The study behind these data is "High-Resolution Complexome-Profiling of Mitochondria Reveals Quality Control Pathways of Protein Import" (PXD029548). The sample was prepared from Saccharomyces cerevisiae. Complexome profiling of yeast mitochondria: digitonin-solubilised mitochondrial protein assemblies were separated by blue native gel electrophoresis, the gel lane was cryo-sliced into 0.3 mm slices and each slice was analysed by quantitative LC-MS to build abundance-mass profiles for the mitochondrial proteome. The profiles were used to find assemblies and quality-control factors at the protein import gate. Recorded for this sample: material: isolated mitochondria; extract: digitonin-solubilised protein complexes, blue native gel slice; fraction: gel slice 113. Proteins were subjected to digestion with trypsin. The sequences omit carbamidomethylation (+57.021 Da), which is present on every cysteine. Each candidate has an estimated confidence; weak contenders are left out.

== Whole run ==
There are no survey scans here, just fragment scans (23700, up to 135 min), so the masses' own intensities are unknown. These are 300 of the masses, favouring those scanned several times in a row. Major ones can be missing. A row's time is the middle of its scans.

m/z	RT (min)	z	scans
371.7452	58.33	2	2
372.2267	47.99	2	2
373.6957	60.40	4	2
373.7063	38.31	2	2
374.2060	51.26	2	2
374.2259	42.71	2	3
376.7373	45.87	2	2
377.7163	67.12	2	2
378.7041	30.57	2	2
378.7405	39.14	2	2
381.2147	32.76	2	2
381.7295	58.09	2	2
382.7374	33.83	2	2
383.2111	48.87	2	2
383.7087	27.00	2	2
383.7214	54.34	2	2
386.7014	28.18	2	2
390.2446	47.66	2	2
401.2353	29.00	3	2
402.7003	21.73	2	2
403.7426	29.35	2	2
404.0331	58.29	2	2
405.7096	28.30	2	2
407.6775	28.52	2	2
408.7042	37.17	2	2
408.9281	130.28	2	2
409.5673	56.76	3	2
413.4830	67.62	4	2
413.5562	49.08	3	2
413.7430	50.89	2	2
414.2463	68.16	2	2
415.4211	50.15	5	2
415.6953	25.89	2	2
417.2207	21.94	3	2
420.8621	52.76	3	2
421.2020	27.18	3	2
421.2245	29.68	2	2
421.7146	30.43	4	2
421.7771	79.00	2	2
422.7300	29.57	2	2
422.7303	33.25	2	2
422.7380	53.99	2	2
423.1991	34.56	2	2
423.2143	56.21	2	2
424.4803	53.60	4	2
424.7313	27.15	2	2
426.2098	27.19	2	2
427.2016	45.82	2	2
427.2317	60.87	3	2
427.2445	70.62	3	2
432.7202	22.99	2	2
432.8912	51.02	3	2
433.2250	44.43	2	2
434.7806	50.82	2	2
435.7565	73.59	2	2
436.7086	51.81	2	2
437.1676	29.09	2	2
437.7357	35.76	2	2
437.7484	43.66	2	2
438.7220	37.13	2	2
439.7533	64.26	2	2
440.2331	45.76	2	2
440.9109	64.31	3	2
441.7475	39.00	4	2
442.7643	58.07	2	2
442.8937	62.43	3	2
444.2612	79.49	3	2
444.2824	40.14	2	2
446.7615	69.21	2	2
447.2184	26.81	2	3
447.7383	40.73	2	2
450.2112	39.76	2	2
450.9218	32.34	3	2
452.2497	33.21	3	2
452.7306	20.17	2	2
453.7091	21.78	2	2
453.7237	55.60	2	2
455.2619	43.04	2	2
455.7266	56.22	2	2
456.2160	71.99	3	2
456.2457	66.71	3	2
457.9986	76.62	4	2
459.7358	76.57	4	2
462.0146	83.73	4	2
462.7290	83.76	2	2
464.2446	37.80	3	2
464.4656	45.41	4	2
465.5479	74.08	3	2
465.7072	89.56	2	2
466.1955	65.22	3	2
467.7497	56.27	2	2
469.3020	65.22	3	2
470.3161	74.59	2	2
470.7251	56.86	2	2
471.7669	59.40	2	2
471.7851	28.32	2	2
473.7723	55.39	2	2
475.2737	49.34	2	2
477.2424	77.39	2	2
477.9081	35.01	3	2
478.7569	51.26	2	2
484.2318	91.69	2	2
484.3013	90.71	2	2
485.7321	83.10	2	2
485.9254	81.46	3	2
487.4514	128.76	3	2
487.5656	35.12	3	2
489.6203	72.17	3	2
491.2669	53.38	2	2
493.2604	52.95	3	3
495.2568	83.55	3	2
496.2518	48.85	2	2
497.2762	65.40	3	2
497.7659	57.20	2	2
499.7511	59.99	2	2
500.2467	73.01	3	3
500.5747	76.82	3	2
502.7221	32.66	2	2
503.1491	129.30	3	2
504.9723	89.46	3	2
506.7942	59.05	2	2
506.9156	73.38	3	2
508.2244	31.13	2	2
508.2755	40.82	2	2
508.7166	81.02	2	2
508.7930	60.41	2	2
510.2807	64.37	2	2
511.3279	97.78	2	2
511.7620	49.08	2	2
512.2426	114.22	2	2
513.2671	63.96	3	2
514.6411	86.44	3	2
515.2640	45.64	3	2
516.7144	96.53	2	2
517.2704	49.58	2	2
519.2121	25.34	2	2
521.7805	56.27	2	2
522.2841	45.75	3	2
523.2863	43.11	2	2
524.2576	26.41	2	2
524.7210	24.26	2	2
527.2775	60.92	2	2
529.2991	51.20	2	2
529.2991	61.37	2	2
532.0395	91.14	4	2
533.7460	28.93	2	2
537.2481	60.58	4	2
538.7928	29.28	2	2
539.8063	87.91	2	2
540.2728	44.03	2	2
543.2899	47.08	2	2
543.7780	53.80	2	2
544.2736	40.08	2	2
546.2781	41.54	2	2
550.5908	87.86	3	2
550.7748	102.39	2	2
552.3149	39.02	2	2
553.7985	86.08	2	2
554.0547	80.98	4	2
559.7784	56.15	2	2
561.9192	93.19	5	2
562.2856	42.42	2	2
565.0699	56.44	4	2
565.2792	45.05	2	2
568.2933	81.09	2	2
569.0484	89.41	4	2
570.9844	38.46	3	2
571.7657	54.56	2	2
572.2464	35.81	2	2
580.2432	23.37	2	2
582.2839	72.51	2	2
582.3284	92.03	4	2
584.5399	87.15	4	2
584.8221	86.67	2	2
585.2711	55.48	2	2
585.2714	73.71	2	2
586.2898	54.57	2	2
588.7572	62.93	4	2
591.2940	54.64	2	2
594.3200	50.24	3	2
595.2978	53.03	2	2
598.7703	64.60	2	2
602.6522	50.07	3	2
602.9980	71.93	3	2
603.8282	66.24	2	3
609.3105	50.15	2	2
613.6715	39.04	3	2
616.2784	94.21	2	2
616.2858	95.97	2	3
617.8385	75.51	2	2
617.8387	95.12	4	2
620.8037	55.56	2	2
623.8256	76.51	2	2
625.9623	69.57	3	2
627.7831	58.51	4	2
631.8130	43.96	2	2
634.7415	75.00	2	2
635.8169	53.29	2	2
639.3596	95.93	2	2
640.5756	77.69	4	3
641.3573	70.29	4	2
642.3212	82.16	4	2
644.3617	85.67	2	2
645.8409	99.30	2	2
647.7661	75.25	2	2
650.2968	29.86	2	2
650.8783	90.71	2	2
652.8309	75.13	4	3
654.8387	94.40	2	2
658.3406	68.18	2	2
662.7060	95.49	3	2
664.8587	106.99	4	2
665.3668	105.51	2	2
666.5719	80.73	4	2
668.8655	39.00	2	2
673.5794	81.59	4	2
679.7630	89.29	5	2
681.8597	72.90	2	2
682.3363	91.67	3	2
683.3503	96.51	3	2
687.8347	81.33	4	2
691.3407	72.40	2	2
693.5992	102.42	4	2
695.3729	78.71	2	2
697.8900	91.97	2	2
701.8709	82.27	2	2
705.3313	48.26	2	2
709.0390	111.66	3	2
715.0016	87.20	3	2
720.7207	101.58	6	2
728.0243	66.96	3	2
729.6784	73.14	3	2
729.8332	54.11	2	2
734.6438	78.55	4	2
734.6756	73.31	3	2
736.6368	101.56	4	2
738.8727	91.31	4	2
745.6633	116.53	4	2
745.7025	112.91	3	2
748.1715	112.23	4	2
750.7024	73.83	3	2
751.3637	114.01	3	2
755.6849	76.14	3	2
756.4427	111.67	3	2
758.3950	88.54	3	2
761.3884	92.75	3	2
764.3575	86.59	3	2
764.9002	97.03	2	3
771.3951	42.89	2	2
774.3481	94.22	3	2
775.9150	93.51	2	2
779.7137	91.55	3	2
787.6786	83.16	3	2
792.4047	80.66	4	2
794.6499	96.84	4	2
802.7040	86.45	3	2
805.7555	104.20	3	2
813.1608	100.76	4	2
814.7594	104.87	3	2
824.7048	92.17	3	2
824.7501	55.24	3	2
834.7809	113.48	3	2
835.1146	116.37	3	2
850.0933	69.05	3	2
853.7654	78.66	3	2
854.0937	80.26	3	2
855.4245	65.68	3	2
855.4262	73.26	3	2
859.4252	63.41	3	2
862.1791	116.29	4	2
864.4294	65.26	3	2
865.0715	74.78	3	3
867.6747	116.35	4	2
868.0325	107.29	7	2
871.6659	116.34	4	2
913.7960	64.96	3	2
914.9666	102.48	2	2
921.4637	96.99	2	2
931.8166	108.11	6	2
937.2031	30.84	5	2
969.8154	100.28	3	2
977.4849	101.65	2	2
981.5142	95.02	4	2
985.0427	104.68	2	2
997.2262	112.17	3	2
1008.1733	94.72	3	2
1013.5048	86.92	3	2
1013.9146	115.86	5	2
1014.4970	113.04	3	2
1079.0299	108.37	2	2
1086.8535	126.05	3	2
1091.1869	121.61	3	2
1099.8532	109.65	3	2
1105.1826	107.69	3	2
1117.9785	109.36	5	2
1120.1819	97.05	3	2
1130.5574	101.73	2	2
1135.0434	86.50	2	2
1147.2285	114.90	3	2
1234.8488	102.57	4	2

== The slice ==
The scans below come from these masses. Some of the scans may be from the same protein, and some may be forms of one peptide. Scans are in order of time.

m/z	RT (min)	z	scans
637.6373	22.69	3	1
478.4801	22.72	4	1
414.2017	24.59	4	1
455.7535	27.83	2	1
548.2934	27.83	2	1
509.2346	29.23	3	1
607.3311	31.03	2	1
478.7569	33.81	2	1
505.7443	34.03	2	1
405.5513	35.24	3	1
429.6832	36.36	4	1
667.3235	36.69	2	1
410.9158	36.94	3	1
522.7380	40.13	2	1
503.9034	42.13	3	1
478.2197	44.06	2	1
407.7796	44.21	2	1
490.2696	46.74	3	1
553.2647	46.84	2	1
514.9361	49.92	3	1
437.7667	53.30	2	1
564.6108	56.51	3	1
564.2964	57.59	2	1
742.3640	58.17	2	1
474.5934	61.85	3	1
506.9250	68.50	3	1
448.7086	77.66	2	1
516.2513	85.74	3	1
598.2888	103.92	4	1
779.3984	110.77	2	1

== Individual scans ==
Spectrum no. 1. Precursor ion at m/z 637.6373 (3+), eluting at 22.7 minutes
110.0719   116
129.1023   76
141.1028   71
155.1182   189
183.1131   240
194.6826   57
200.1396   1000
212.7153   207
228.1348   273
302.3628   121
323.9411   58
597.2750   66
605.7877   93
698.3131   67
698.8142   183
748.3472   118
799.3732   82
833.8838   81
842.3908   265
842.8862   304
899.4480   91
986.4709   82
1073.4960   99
Peak annotations: 899.4480 is y(8) | 986.4709 is y(9) +S | 1073.4960 is y(10) +S | 605.7877 is y(11)++ +H | 698.8142 is y(13)++ +GE | 748.3472 is y(14)++ +V | 842.3908 is y(16)++ +ST | 228.1348 is b(2) +NL | 129.1023 is y(1)-H2O | 597.2750 is y(11)-NH3++ | 833.8838 is y(16)-NH3++ | 200.1396 is a(2) | 110.0719 is immonium H | 842.8862 is y(16)++ 13C
Call: NLSTVGEHSSGHQQSTNK (fairly confident)

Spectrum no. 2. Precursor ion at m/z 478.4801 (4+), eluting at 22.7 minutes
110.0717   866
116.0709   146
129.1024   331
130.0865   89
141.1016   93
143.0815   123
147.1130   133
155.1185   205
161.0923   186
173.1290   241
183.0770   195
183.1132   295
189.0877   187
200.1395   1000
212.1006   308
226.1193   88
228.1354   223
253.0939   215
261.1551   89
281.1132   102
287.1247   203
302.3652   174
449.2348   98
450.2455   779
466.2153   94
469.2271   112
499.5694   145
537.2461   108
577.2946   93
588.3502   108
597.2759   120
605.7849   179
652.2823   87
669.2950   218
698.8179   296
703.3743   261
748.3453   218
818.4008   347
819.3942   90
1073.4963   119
The same neutral mass as scan 1, in a different charge state and at about the same time. Recurring here: scan 1's b(2), y(10), y(11)++, y(13)++ and y(14)++.
Peak annotations: 147.1130 is y(1) +K | 261.1551 is y(2) +N | 449.2348 is y(4) +ST | 577.2946 is y(5) +Q | 1073.4963 is y(10) | 537.2461 is y(10)++ | 605.7849 is y(11)++ +H | 698.8179 is y(13)++ +GE | 466.2153 is y(13)+++ | 748.3453 is y(14)++ +V | 228.1354 is b(2) +NL | 129.1024 is y(1)-H2O | 130.0865 is y(1)-NH3 | 597.2759 is y(11)-NH3++ | 200.1395 is a(2) | 161.0923 is internal ST-CO | 189.0877 is internal ST | 110.0717 is immonium H
Call: NLSTVGEHSSGHQQSTNK (confident)

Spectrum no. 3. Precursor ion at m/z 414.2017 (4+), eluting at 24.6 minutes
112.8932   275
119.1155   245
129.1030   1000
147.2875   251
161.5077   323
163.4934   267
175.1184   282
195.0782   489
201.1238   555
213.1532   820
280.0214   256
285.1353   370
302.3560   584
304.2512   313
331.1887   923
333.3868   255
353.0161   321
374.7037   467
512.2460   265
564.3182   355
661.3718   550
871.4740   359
Peak annotations: 564.3182 is y(5) | 661.3718 is y(6) +P | 331.1887 is y(6)++ | 374.7037 is y(7)++ +S | 129.1030 is y(1)-H2O
Call: EM[Oxidation]KGDTDISPAAM[Oxidation]KK (tentative)

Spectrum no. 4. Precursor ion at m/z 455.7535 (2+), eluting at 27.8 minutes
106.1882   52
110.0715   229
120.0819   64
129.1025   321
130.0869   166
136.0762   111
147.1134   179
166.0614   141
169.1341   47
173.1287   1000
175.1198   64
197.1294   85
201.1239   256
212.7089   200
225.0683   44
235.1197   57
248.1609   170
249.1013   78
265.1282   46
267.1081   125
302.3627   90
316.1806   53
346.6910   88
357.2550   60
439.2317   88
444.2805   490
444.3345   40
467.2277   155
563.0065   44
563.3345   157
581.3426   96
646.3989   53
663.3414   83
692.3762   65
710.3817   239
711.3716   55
Peak annotations: 147.1134 is y(1) +K | 248.1609 is y(2) +T | 444.2805 is y(4) +PV | 581.3426 is y(5) +H | 710.3817 is y(6) +E | 201.1239 is b(2) +SL | 467.2277 is b(4) +EH | 663.3414 is b(6) +PV | 129.1025 is y(1)-H2O | 130.0869 is y(1)-NH3 | 563.3345 is y(5)-H2O | 692.3762 is y(6)-H2O | 346.6910 is y(6)-H2O++ | 173.1287 is a(2) | 439.2317 is a(4) | 169.1341 is internal PV-CO | 197.1294 is internal PV | 235.1197 is internal HP | 267.1081 is internal EH | 110.0715 is immonium H
Call: SLEHPVTK (confident)

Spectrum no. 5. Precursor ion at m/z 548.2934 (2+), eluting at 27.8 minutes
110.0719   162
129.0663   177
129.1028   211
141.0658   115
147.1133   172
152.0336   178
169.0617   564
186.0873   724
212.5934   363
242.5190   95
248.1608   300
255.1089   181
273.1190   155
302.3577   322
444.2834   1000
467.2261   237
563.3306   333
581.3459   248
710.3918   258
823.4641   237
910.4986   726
Compared with scan 4, the neutral mass is about 185.08 Da heavier. The peaks in common include scan 4's y(1), y(2), y(4), y(5) and y(6).
Peak annotations: 147.1133 is y(1) +K | 248.1608 is y(2) +T | 444.2834 is y(4) +PV | 581.3459 is y(5) +H | 710.3918 is y(6) +E | 823.4641 is y(7) +L | 910.4986 is y(8) +S | 186.0873 is b(2) +GQ | 273.1190 is b(3) +S | 129.1028 is y(1)-H2O | 563.3306 is y(5)-H2O | 169.0617 is b(2)-NH3 | 255.1089 is b(3)-H2O | 467.2261 is internal SLEH | 110.0719 is immonium H
Call: GQSLEHPVTK (confident)

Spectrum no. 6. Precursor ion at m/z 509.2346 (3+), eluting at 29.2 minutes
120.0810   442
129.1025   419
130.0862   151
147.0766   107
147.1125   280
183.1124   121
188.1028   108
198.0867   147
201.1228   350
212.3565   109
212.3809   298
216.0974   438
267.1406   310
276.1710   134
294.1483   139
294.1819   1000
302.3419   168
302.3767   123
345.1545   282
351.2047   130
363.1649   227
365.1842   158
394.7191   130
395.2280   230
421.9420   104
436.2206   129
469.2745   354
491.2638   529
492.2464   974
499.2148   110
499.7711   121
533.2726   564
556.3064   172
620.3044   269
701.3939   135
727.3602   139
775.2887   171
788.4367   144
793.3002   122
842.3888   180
Peak annotations: 147.1125 is y(1) +K | 294.1483 is y(2) +M[Oxidation] | 365.1842 is y(3) +A | 436.2206 is y(4) +A | 533.2726 is y(5) +P | 267.1406 is y(5)++ | 620.3044 is y(6) +S | 793.3002 is b(7) | 129.1025 is y(1)-H2O | 130.0862 is y(1)-NH3 | 469.2745 is y(5)-CH4SO | 556.3064 is y(6)-CH4SO | 775.2887 is b(7)-H2O | 842.3888 is b(8)-CH4SO
Call: EM[Oxidation]KGDTDISPAAM[Oxidation]K (confident)

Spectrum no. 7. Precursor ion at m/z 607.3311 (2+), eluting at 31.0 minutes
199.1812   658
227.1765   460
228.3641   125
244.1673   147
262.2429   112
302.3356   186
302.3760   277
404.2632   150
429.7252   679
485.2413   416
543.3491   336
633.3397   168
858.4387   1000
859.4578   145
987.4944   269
Peak annotations: 404.2632 is y(3) +KTR | 633.3397 is y(5) +ND | 858.4387 is y(7) +PQ | 429.7252 is y(7)++ | 987.4944 is y(8) +E | 227.1765 is b(2) +LL | 485.2413 is y(8)-H2O++ | 199.1812 is a(2)
Call: LLEPQNDKTR (fairly confident)

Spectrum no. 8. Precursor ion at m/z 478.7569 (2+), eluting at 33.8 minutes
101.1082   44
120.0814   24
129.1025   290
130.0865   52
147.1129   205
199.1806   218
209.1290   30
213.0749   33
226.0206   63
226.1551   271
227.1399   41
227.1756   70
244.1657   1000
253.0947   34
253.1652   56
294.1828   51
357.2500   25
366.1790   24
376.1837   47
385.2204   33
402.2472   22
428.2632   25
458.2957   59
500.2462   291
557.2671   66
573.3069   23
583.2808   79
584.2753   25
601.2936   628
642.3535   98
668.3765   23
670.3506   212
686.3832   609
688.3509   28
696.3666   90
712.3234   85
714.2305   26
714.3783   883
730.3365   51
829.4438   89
Against scan 7, this peptide measures about 257.15 Da lighter. Shared peaks include scan 7's b(2). Shifted by that mass: that scan's y(3) to 147.1129 (y(1) here), y(5) to 376.1837 (y(3) here), y(7) to 601.2936 (y(5) here), y(8) to 730.3365 (y(6) here).
Peak annotations: 147.1129 is y(1) +K | 376.1837 is y(3) +ND | 601.2936 is y(5) +PQ | 730.3365 is y(6) +E | 227.1756 is b(2) +LL | 129.1025 is y(1)-H2O | 130.0865 is y(1)-NH3 | 583.2808 is y(5)-H2O | 712.3234 is y(6)-H2O | 199.1806 is a(2) | 101.1082 is immonium K
Call: LLEPQNDK (confident)
Probable second peptide in the scan: LRDDTLPK, charge 2, m/z 479.27; its peaks: 244.1657 is y(2) | 357.2500 is y(3) | 385.2204 is b(3) | 458.2957 is y(4) | 500.2462 is b(4) | 688.3509 is y(6) | 714.3783 is b(6)

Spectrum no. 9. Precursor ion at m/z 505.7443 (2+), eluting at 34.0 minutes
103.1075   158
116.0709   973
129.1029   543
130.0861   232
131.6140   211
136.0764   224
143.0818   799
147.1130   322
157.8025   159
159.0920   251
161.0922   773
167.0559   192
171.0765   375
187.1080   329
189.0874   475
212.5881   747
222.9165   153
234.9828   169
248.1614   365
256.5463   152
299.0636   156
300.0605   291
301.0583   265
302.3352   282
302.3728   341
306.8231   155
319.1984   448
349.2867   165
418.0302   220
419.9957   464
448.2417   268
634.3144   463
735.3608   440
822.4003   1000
Peak annotations: 147.1130 is y(1) +K | 248.1614 is y(2) +T | 319.1984 is y(3) +A | 448.2417 is y(4) +E | 634.3144 is y(5) +W | 822.4003 is y(7) +ST | 189.0874 is b(2) +ST | 129.1029 is y(1)-H2O | 130.0861 is y(1)-NH3 | 171.0765 is b(2)-H2O | 161.0922 is a(2) | 159.0920 is immonium W
Call: STSTWEATK (confident)

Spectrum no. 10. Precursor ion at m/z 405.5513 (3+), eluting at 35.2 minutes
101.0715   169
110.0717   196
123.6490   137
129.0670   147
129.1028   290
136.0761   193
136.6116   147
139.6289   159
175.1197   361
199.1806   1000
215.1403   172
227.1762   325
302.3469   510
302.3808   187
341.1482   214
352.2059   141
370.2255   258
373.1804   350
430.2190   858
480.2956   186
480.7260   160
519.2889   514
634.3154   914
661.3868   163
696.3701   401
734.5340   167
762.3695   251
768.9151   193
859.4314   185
Relative to scan 7, this peptide measures about 0.98 Da heavier. Recurring here: scan 7's b(2). Shifted by that mass, divided by the ion's charge: that scan's y(5) to 634.3154, y(7) to 859.4314, y(7)++ to 430.2190.
Peak annotations: 175.1197 is y(1) +R | 519.2889 is y(4) +DKT | 634.3154 is y(5) +N[Deamidated] | 762.3695 is y(6) +Q | 859.4314 is y(7) +P | 430.2190 is y(7)++ | 227.1762 is b(2) +LL | 373.1804 is y(6)-NH3++ | 199.1806 is a(2) | 341.1482 is internal PQN[Deamidated] | 101.0715 is immonium Q
Call: LLEPQN[Deamidated]DKTR (confident)

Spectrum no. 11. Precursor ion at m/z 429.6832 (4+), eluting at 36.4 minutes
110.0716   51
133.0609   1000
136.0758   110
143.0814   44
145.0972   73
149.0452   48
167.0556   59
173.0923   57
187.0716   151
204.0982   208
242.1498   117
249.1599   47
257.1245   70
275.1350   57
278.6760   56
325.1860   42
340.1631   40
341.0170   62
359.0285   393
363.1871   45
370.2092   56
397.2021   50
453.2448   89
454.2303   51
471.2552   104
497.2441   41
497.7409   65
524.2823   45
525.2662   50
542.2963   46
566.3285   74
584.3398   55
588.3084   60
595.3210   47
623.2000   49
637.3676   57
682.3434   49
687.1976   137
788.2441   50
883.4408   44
Peak annotations: 682.3434 is y(5) | 110.0716 is immonium H | 136.0758 is immonium Y
Call: TGTYHDDDEPCHLR (tentative)

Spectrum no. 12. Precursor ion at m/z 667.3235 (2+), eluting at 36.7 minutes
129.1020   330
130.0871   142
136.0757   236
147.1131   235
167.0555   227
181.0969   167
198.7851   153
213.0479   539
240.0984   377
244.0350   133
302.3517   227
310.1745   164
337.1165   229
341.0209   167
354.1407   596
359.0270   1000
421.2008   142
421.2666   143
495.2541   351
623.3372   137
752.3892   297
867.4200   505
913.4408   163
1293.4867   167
Peak annotations: 147.1131 is y(1) +K | 310.1745 is y(2) +Y | 495.2541 is y(4) +GQ | 752.3892 is y(6) +EK | 867.4200 is y(7) +D | 240.0984 is b(2) +[Gln->pyro-Glu]-QQ | 354.1407 is b(3) +N | 129.1020 is y(1)-H2O | 130.0871 is y(1)-NH3 | 421.2008 is y(3)-NH3 | 337.1165 is b(3)-NH3 | 136.0757 is immonium Y
Call: [Gln->pyro-Glu]-QQNLDEKGQYK (confident)

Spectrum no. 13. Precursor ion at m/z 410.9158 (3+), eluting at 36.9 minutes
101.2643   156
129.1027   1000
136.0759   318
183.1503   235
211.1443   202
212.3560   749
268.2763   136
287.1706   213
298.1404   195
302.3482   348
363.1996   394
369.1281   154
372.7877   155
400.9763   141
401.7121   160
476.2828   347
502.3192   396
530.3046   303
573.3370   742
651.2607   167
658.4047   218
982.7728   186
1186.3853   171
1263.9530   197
Peak annotations: 363.1996 is y(3) +TSR | 476.2828 is y(4) +L | 573.3370 is y(5) +P | 287.1706 is y(5)++ | 530.3046 is b(4) | 658.4047 is b(5) +K | 136.0759 is immonium Y
Call: RPIYKPLTSR (fairly confident)

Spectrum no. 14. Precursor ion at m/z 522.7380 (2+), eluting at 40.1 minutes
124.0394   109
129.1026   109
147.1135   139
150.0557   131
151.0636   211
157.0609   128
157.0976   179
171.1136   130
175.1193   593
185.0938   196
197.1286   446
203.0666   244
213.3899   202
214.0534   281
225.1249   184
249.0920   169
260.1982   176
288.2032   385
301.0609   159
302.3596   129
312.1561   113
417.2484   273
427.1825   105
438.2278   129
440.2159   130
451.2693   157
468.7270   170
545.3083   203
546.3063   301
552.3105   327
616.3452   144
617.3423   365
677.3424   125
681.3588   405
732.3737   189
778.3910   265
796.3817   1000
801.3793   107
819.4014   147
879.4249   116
Peak annotations: 175.1193 is y(1) +R | 451.2693 is y(3) +LY | 552.3105 is y(4) +T | 681.3588 is y(5) +E | 796.3817 is y(6) +D | 249.0920 is b(2) +TM[Oxidation] | 879.4249 is y(7)-CH4SO | 185.0938 is b(2)-CH4SO
Call: TM[Oxidation]DETLYR (confident)

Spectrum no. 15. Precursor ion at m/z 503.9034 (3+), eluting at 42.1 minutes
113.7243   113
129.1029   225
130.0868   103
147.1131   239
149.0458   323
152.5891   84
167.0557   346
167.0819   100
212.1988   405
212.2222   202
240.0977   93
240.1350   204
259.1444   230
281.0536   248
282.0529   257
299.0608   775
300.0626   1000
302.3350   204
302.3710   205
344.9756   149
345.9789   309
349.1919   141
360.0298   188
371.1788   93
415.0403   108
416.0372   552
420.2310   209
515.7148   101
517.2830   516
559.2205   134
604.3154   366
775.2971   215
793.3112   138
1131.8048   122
Relative to scan 6, this peptide measures about 15.99 Da lighter. Shared peaks include scan 6's b(7) and y(1). Moved by the same mass, divided by the ion's charge: scan 6's y(3) to 349.1919, y(4) to 420.2310, y(5) to 517.2830, y(5)++ to 259.1444, y(6) to 604.3154.
Peak annotations: 147.1131 is y(1) +K | 349.1919 is y(3) +AM | 420.2310 is y(4) +A | 517.2830 is y(5) +P | 259.1444 is y(5)++ | 604.3154 is y(6) +S | 793.3112 is b(7) | 129.1029 is y(1)-H2O | 130.0868 is y(1)-NH3 | 559.2205 is b(5)-H2O | 775.2971 is b(7)-H2O | 240.1350 is internal PAA | 371.1788 is internal PAAM
Call: EM[Oxidation]KGDTDISPAAMK (fairly confident)

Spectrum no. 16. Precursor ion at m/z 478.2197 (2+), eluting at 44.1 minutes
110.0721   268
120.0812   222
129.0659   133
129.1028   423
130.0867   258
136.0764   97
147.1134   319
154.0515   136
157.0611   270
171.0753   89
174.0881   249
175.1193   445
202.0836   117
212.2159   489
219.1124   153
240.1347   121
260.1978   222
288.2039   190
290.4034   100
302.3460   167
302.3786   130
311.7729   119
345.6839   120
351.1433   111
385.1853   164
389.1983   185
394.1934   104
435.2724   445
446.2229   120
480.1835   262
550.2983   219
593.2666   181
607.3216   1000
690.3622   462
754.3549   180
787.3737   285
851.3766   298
Peak annotations: 175.1193 is y(1) +R | 288.2039 is y(2) +I | 435.2724 is y(3) +F | 550.2983 is y(4) +D | 607.3216 is y(5) +G | 754.3549 is y(6) +M[Oxidation] | 202.0836 is b(2) +NS | 690.3622 is y(6)-CH4SO | 174.0881 is a(2) | 446.2229 is parent-CH4SO++ | 120.0812 is immonium F
Call: NSM[Oxidation]GDFIR (confident)

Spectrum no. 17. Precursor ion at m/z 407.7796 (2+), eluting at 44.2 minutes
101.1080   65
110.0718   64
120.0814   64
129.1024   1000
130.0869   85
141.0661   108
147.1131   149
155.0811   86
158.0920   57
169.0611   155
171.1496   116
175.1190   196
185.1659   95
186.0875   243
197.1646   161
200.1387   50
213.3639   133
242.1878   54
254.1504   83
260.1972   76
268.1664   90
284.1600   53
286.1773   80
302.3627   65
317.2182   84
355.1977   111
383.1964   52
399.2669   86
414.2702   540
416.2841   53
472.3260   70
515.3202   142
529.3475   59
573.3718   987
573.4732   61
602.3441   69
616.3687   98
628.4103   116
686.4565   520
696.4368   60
Peak annotations: 175.1190 is y(1) +R | 472.3260 is y(4) +ALI | 573.3718 is y(5) +T | 686.4565 is y(6) +I | 242.1878 is b(2) +KI | 414.2702 is b(4) +TA | 158.0920 is y(1)-NH3 | 101.1080 is a(1) | 399.2669 is parent-NH3++ | 268.1664 is internal ITA-H2O | 286.1773 is internal ITA
Call: KITALIR (confident)

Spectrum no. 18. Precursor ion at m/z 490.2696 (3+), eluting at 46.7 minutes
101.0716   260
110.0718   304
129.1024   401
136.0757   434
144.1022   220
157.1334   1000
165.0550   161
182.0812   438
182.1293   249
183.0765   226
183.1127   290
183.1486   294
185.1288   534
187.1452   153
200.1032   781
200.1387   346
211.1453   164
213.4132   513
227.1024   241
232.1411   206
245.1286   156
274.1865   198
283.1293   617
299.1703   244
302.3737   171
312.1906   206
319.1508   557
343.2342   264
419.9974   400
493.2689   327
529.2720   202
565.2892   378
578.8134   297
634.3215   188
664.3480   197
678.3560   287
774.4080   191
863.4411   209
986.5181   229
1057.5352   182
Peak annotations: 182.0812 is y(1) +Y | 283.1293 is y(2) +T | 493.2689 is y(4) +PL | 986.5181 is y(8) | 1057.5352 is y(9) +A | 529.2720 is y(9)++ | 578.8134 is y(10)++ +V | 678.3560 is y(12)++ +AQ | 185.1288 is b(2) +IA | 634.3215 is y(11)-NH3++ | 157.1334 is a(2) | 299.1703 is internal AQV | 312.1906 is internal PLT | 101.0716 is immonium Q | 110.0718 is immonium H | 136.0757 is immonium Y
Call: IAQVANNHKPLTY (confident)

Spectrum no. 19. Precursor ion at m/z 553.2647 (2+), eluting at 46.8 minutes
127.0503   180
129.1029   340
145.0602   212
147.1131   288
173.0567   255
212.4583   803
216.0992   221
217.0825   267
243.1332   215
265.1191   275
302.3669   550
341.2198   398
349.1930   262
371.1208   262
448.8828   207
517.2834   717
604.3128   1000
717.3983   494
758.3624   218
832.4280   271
Relative to scan 15, the neutral mass is about 404.17 Da lighter. Recurring here: that scan's y(1), y(3), y(5) and y(6).
Peak annotations: 147.1131 is y(1) +K | 349.1930 is y(3) +AM | 517.2834 is y(5) +PA | 604.3128 is y(6) +S | 717.3983 is y(7) +I | 832.4280 is y(8) +D | 173.0567 is b(2) +GD | 129.1029 is y(1)-H2O | 371.1208 is b(4)-H2O | 145.0602 is a(2) | 217.0825 is internal DT
Call: GDTDISPAAMK (confident)

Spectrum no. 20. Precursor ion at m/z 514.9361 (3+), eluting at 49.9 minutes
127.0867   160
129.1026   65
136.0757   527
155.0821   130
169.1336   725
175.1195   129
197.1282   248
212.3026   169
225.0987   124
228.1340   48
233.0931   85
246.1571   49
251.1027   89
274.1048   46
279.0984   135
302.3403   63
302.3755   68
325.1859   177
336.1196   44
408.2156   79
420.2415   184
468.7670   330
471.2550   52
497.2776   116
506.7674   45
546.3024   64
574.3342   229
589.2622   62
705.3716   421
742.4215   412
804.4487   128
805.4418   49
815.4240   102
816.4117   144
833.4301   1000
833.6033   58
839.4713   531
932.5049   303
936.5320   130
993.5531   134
Peak annotations: 175.1195 is y(1) +R | 546.3024 is y(4) +ENK | 742.4215 is y(6) +PV | 839.4713 is y(7) +P | 420.2415 is y(7)++ | 936.5320 is y(8) +P | 468.7670 is y(8)++ | 993.5531 is y(9) +G | 497.2776 is y(9)++ | 279.0984 is b(2) +YD | 336.1196 is b(3) +G | 589.2622 is b(6)-H2O | 251.1027 is a(2) | 274.1048 is internal DGT | 471.2550 is internal VENK | 136.0757 is immonium Y
Call: YDGTLGPPPVENKR (confident)

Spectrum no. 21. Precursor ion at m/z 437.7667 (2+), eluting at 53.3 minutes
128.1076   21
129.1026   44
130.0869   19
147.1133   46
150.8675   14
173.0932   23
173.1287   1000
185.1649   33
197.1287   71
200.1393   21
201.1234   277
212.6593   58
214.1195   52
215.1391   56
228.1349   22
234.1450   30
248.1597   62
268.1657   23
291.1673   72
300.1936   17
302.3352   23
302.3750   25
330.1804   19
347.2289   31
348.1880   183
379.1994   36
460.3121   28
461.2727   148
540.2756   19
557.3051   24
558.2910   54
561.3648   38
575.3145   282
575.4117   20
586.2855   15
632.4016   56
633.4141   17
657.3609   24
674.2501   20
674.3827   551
Peak annotations: 147.1133 is y(1) +K | 248.1597 is y(2) +T | 347.2289 is y(3) +V | 460.3121 is y(4) +L | 561.3648 is y(5) +T | 632.4016 is y(6) +A | 129.1026 is y(1)-H2O | 130.0869 is y(1)-NH3 | 215.1391 is a(2)
Call: ELATLVTK (fairly confident)

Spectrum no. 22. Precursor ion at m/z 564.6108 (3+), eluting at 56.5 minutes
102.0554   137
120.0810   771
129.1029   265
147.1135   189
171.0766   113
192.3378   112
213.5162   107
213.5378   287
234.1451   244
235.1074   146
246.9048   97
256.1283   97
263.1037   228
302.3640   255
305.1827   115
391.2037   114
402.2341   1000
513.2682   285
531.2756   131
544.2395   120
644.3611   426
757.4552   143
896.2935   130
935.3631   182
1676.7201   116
Peak annotations: 147.1135 is y(1) +K | 234.1451 is y(2) +S | 305.1827 is y(3) +A | 402.2341 is y(4) +P | 531.2756 is y(5) +E | 644.3611 is y(6) +L | 757.4552 is y(7) +I | 263.1037 is b(2) +FD | 935.3631 is b(8) | 129.1029 is y(1)-H2O | 513.2682 is y(5)-H2O | 235.1074 is a(2) | 256.1283 is internal PAS | 102.0554 is immonium E | 120.0810 is immonium F
Call: FDEKNDGEILEPASK (confident)

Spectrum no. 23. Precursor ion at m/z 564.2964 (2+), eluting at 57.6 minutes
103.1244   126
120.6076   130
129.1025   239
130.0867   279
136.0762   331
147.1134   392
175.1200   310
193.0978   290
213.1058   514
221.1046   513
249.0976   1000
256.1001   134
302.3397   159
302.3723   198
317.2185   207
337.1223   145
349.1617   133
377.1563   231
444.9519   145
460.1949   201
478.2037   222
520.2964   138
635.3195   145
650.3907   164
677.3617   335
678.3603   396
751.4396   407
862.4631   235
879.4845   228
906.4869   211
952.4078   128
Peak annotations: 147.1134 is y(1) +K | 317.2185 is y(3) +GI | 650.3907 is y(6) +YGL | 751.4396 is y(7) +T | 879.4845 is y(8) +Q | 249.0976 is b(2) +[Gln->pyro-Glu]-QH | 377.1563 is b(3) +Q | 478.2037 is b(4) +T | 129.1025 is y(1)-H2O | 130.0867 is y(1)-NH3 | 862.4631 is y(8)-NH3 | 460.1949 is b(4)-H2O | 221.1046 is a(2) | 349.1617 is a(3) | 136.0762 is immonium Y
Call: [Gln->pyro-Glu]-QHQTYGLGIK (confident)

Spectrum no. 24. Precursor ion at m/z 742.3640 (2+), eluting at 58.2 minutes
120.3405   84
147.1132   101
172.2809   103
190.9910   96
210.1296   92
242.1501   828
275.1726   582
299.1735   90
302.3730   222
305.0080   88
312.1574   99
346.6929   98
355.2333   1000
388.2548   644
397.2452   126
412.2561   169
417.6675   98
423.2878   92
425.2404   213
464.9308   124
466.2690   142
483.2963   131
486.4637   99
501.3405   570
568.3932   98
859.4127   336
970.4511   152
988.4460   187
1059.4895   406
Peak annotations: 147.1132 is y(1) +K | 859.4127 is y(8) | 988.4460 is y(9) +E | 1059.4895 is y(10) +A | 312.1574 is b(3) +[Gln->pyro-Glu]-QTV | 425.2404 is b(4) +L | 970.4511 is y(9)-H2O | 397.2452 is a(4)
Call: [Gln->pyro-Glu]-QTVLAEGCHGSLTK (fairly confident)

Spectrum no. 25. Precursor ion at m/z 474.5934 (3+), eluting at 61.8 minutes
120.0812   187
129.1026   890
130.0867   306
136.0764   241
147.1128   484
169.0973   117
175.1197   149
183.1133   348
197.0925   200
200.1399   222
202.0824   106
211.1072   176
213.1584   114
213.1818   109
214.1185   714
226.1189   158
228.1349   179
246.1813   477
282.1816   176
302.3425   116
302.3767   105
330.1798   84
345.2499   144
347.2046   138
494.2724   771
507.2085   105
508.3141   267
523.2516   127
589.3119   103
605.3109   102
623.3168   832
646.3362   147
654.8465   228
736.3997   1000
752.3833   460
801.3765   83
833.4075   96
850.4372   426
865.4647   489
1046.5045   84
Peak annotations: 147.1128 is y(1) +K | 246.1813 is y(2) +V | 345.2499 is y(3) +V | 508.3141 is y(4) +Y | 752.3833 is y(6) +ED | 865.4647 is y(7) +L | 654.8465 is y(11)++ | 228.1349 is b(2) +LN | 129.1026 is y(1)-H2O | 130.0867 is y(1)-NH3 | 589.3119 is y(10)-NH3++ | 646.3362 is y(11)-NH3++ | 211.1072 is b(2)-NH3 | 200.1399 is a(2) | 330.1798 is internal SNK | 507.2085 is internal EDYV | 136.0764 is immonium Y
Call: LNSNKLEDYVVK (confident)

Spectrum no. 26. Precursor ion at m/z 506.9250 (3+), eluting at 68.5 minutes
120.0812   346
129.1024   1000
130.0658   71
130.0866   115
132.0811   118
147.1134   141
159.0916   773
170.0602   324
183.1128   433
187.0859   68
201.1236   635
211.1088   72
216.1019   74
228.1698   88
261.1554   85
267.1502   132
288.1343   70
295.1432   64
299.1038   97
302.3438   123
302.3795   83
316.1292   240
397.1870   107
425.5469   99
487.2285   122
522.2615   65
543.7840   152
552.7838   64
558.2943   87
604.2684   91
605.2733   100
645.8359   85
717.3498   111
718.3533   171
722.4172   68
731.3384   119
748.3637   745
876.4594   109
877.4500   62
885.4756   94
Peak annotations: 147.1134 is y(1) +K | 261.1554 is y(2) +N | 522.2615 is y(4) +NF | 748.3637 is y(6) +PE | 876.4594 is y(7) +K | 552.7838 is y(9)++ +EV | 645.8359 is y(10)++ +W | 129.1024 is y(1)-H2O | 130.0866 is y(1)-NH3 | 731.3384 is y(6)-NH3 | 543.7840 is y(9)-H2O++ | 211.1088 is b(2)-H2O | 397.1870 is b(3)-H2O | 201.1236 is a(2) | 228.1698 is internal VK | 288.1343 is internal WE-CO | 316.1292 is internal WE | 120.0812 is immonium F | 159.0916 is immonium W
Call: EVWEVKPENFNK (confident)

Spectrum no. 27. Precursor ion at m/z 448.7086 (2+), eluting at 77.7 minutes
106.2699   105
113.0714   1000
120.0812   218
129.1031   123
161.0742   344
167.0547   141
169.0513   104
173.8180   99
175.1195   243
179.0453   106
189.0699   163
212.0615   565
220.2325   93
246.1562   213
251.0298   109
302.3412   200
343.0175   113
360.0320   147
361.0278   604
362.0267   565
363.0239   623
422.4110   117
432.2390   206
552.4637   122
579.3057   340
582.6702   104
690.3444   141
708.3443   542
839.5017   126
Peak annotations: 175.1195 is y(1) +R | 246.1562 is y(2) +A | 432.2390 is y(3) +W | 579.3057 is y(4) +F | 708.3443 is y(5) +E | 189.0699 is b(2) +GM | 690.3444 is y(5)-H2O | 161.0742 is a(2) | 120.0812 is immonium F
Call: GMEFWAR (confident)

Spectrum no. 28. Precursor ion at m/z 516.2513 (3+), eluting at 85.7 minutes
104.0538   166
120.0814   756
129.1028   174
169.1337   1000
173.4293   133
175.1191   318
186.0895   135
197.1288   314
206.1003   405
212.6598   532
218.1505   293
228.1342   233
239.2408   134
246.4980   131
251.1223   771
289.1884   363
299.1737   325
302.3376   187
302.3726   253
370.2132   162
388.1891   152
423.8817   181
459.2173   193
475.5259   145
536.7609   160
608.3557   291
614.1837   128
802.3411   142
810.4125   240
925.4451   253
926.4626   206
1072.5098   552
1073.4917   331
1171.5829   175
Peak annotations: 175.1191 is y(1) +R | 608.3557 is y(5) | 810.4125 is y(7) +SD | 925.4451 is y(8) +D | 1072.5098 is y(9) +F | 536.7609 is y(9)++ | 1171.5829 is y(10) +V | 251.1223 is a(2) | 104.0538 is immonium M | 120.0814 is immonium F
Call: MFPVFDSDASFKR (confident)

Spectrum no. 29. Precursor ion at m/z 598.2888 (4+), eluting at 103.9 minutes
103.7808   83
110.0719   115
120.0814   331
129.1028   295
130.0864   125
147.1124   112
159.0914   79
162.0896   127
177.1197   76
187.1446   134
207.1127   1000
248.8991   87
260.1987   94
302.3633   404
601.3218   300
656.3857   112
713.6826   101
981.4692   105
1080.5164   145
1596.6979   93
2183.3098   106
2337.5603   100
Peak annotations: 147.1124 is y(1) +K | 260.1987 is y(2) +L | 601.3218 is y(5) +PDE | 981.4692 is y(8) +ENH | 129.1028 is y(1)-H2O | 130.0864 is y(1)-NH3 | 207.1127 is a(2) | 110.0719 is immonium H | 120.0814 is immonium F | 159.0914 is immonium W
Call: SFQDEFKEWLVENHPDELK (fairly confident)

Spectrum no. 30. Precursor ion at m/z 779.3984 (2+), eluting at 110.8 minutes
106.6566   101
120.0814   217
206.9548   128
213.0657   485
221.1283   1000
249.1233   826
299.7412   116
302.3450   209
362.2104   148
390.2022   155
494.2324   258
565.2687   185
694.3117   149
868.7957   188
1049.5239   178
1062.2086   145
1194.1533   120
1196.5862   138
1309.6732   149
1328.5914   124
Peak annotations: 494.2324 is y(4) | 565.2687 is y(5) +A | 694.3117 is y(6) +E | 1049.5239 is y(9) +EIL | 1196.5862 is y(10) +F | 1309.6732 is y(11) +L | 249.1233 is b(2) +TF | 362.2104 is b(3) +L | 221.1283 is a(2) | 390.2022 is internal LFE | 120.0814 is immonium F
Call: TFLFEILEASMEK (confident)

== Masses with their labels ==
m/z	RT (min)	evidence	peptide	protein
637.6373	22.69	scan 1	NLSTVGEHSSGHQQSTNK	MRPS35
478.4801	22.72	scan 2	NLSTVGEHSSGHQQSTNK	MRPS35
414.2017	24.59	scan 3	EM[Oxidation]KGDTDISPAAM[Oxidation]KK (uncertain)	MRP51, if the peptide is right
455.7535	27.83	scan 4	SLEHPVTK	MRPS35
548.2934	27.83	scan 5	GQSLEHPVTK	MRPS35
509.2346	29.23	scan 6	EM[Oxidation]KGDTDISPAAM[Oxidation]K	MRP51
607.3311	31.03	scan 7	LLEPQNDKTR	MRP51
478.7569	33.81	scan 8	LLEPQNDK	MRP51
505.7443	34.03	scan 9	STSTWEATK	TED1
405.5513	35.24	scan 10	LLEPQN[Deamidated]DKTR	MRP51
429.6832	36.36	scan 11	TGTYHDDDEPCHLR (uncertain)	CIR2, if the peptide is right
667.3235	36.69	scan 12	[Gln->pyro-Glu]-QQNLDEKGQYK	TED1
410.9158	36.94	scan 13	RPIYKPLTSR	MRP51
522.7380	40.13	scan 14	TM[Oxidation]DETLYR	MRPS35
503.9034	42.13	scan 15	EM[Oxidation]KGDTDISPAAMK	MRP51
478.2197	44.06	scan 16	NSM[Oxidation]GDFIR	MRP51
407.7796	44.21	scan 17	KITALIR	MRP51
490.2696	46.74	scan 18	IAQVANNHKPLTY	MRP51
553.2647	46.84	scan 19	GDTDISPAAMK	MRP51
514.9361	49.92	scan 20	YDGTLGPPPVENKR	MRPS35
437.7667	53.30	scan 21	ELATLVTK	CIR2
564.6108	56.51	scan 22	FDEKNDGEILEPASK	CIR2
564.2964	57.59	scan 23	[Gln->pyro-Glu]-QHQTYGLGIK	CIR2
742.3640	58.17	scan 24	[Gln->pyro-Glu]-QTVLAEGCHGSLTK	CIR2
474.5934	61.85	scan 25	LNSNKLEDYVVK	MRP51
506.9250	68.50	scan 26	EVWEVKPENFNK	CIR2
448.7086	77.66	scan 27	GMEFWAR	CIR2
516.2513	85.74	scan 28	MFPVFDSDASFKR	MRPS35
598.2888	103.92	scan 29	SFQDEFKEWLVENHPDELK	MRP51
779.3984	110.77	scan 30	TFLFEILEASMEK	MRP51

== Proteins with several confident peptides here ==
- Scans 1, 2, 4, 5, 14, 20 and 28: 6 peptides of Small ribosomal subunit protein mS45 (MRPS35, P53292). These scans cover residues 95-104, 111-124, 207-227 and 273-290 of its 345 residues.
- Scans 6, 7, 8, 10, 13, 15, 16, 17, 18, 19, 25, 29 and 30: 11 peptides of Small ribosomal subunit protein bS1m (MRP51, Q02950). These scans cover residues 12-24, 127-140, 145-182, 265-272, 275-287, 297-306 and 312-321 of its 344 residues. Scan 3 may belong here too.
- Scans 9 and 12: 2 peptides of Protein TED1 (TED1, P40533). These scans cover residues 169-179 and 392-400 of its 473 residues.
- Scans 21, 22, 23, 24, 26 and 27: 6 peptides of Probable electron transfer flavoprotein-ubiquinone oxidoreductase, mitochondrial (CIR2, Q08822). These scans cover residues 137-144, 233-253, 266-287 and 498-512 of its 631 residues. Scan 11 may belong here too.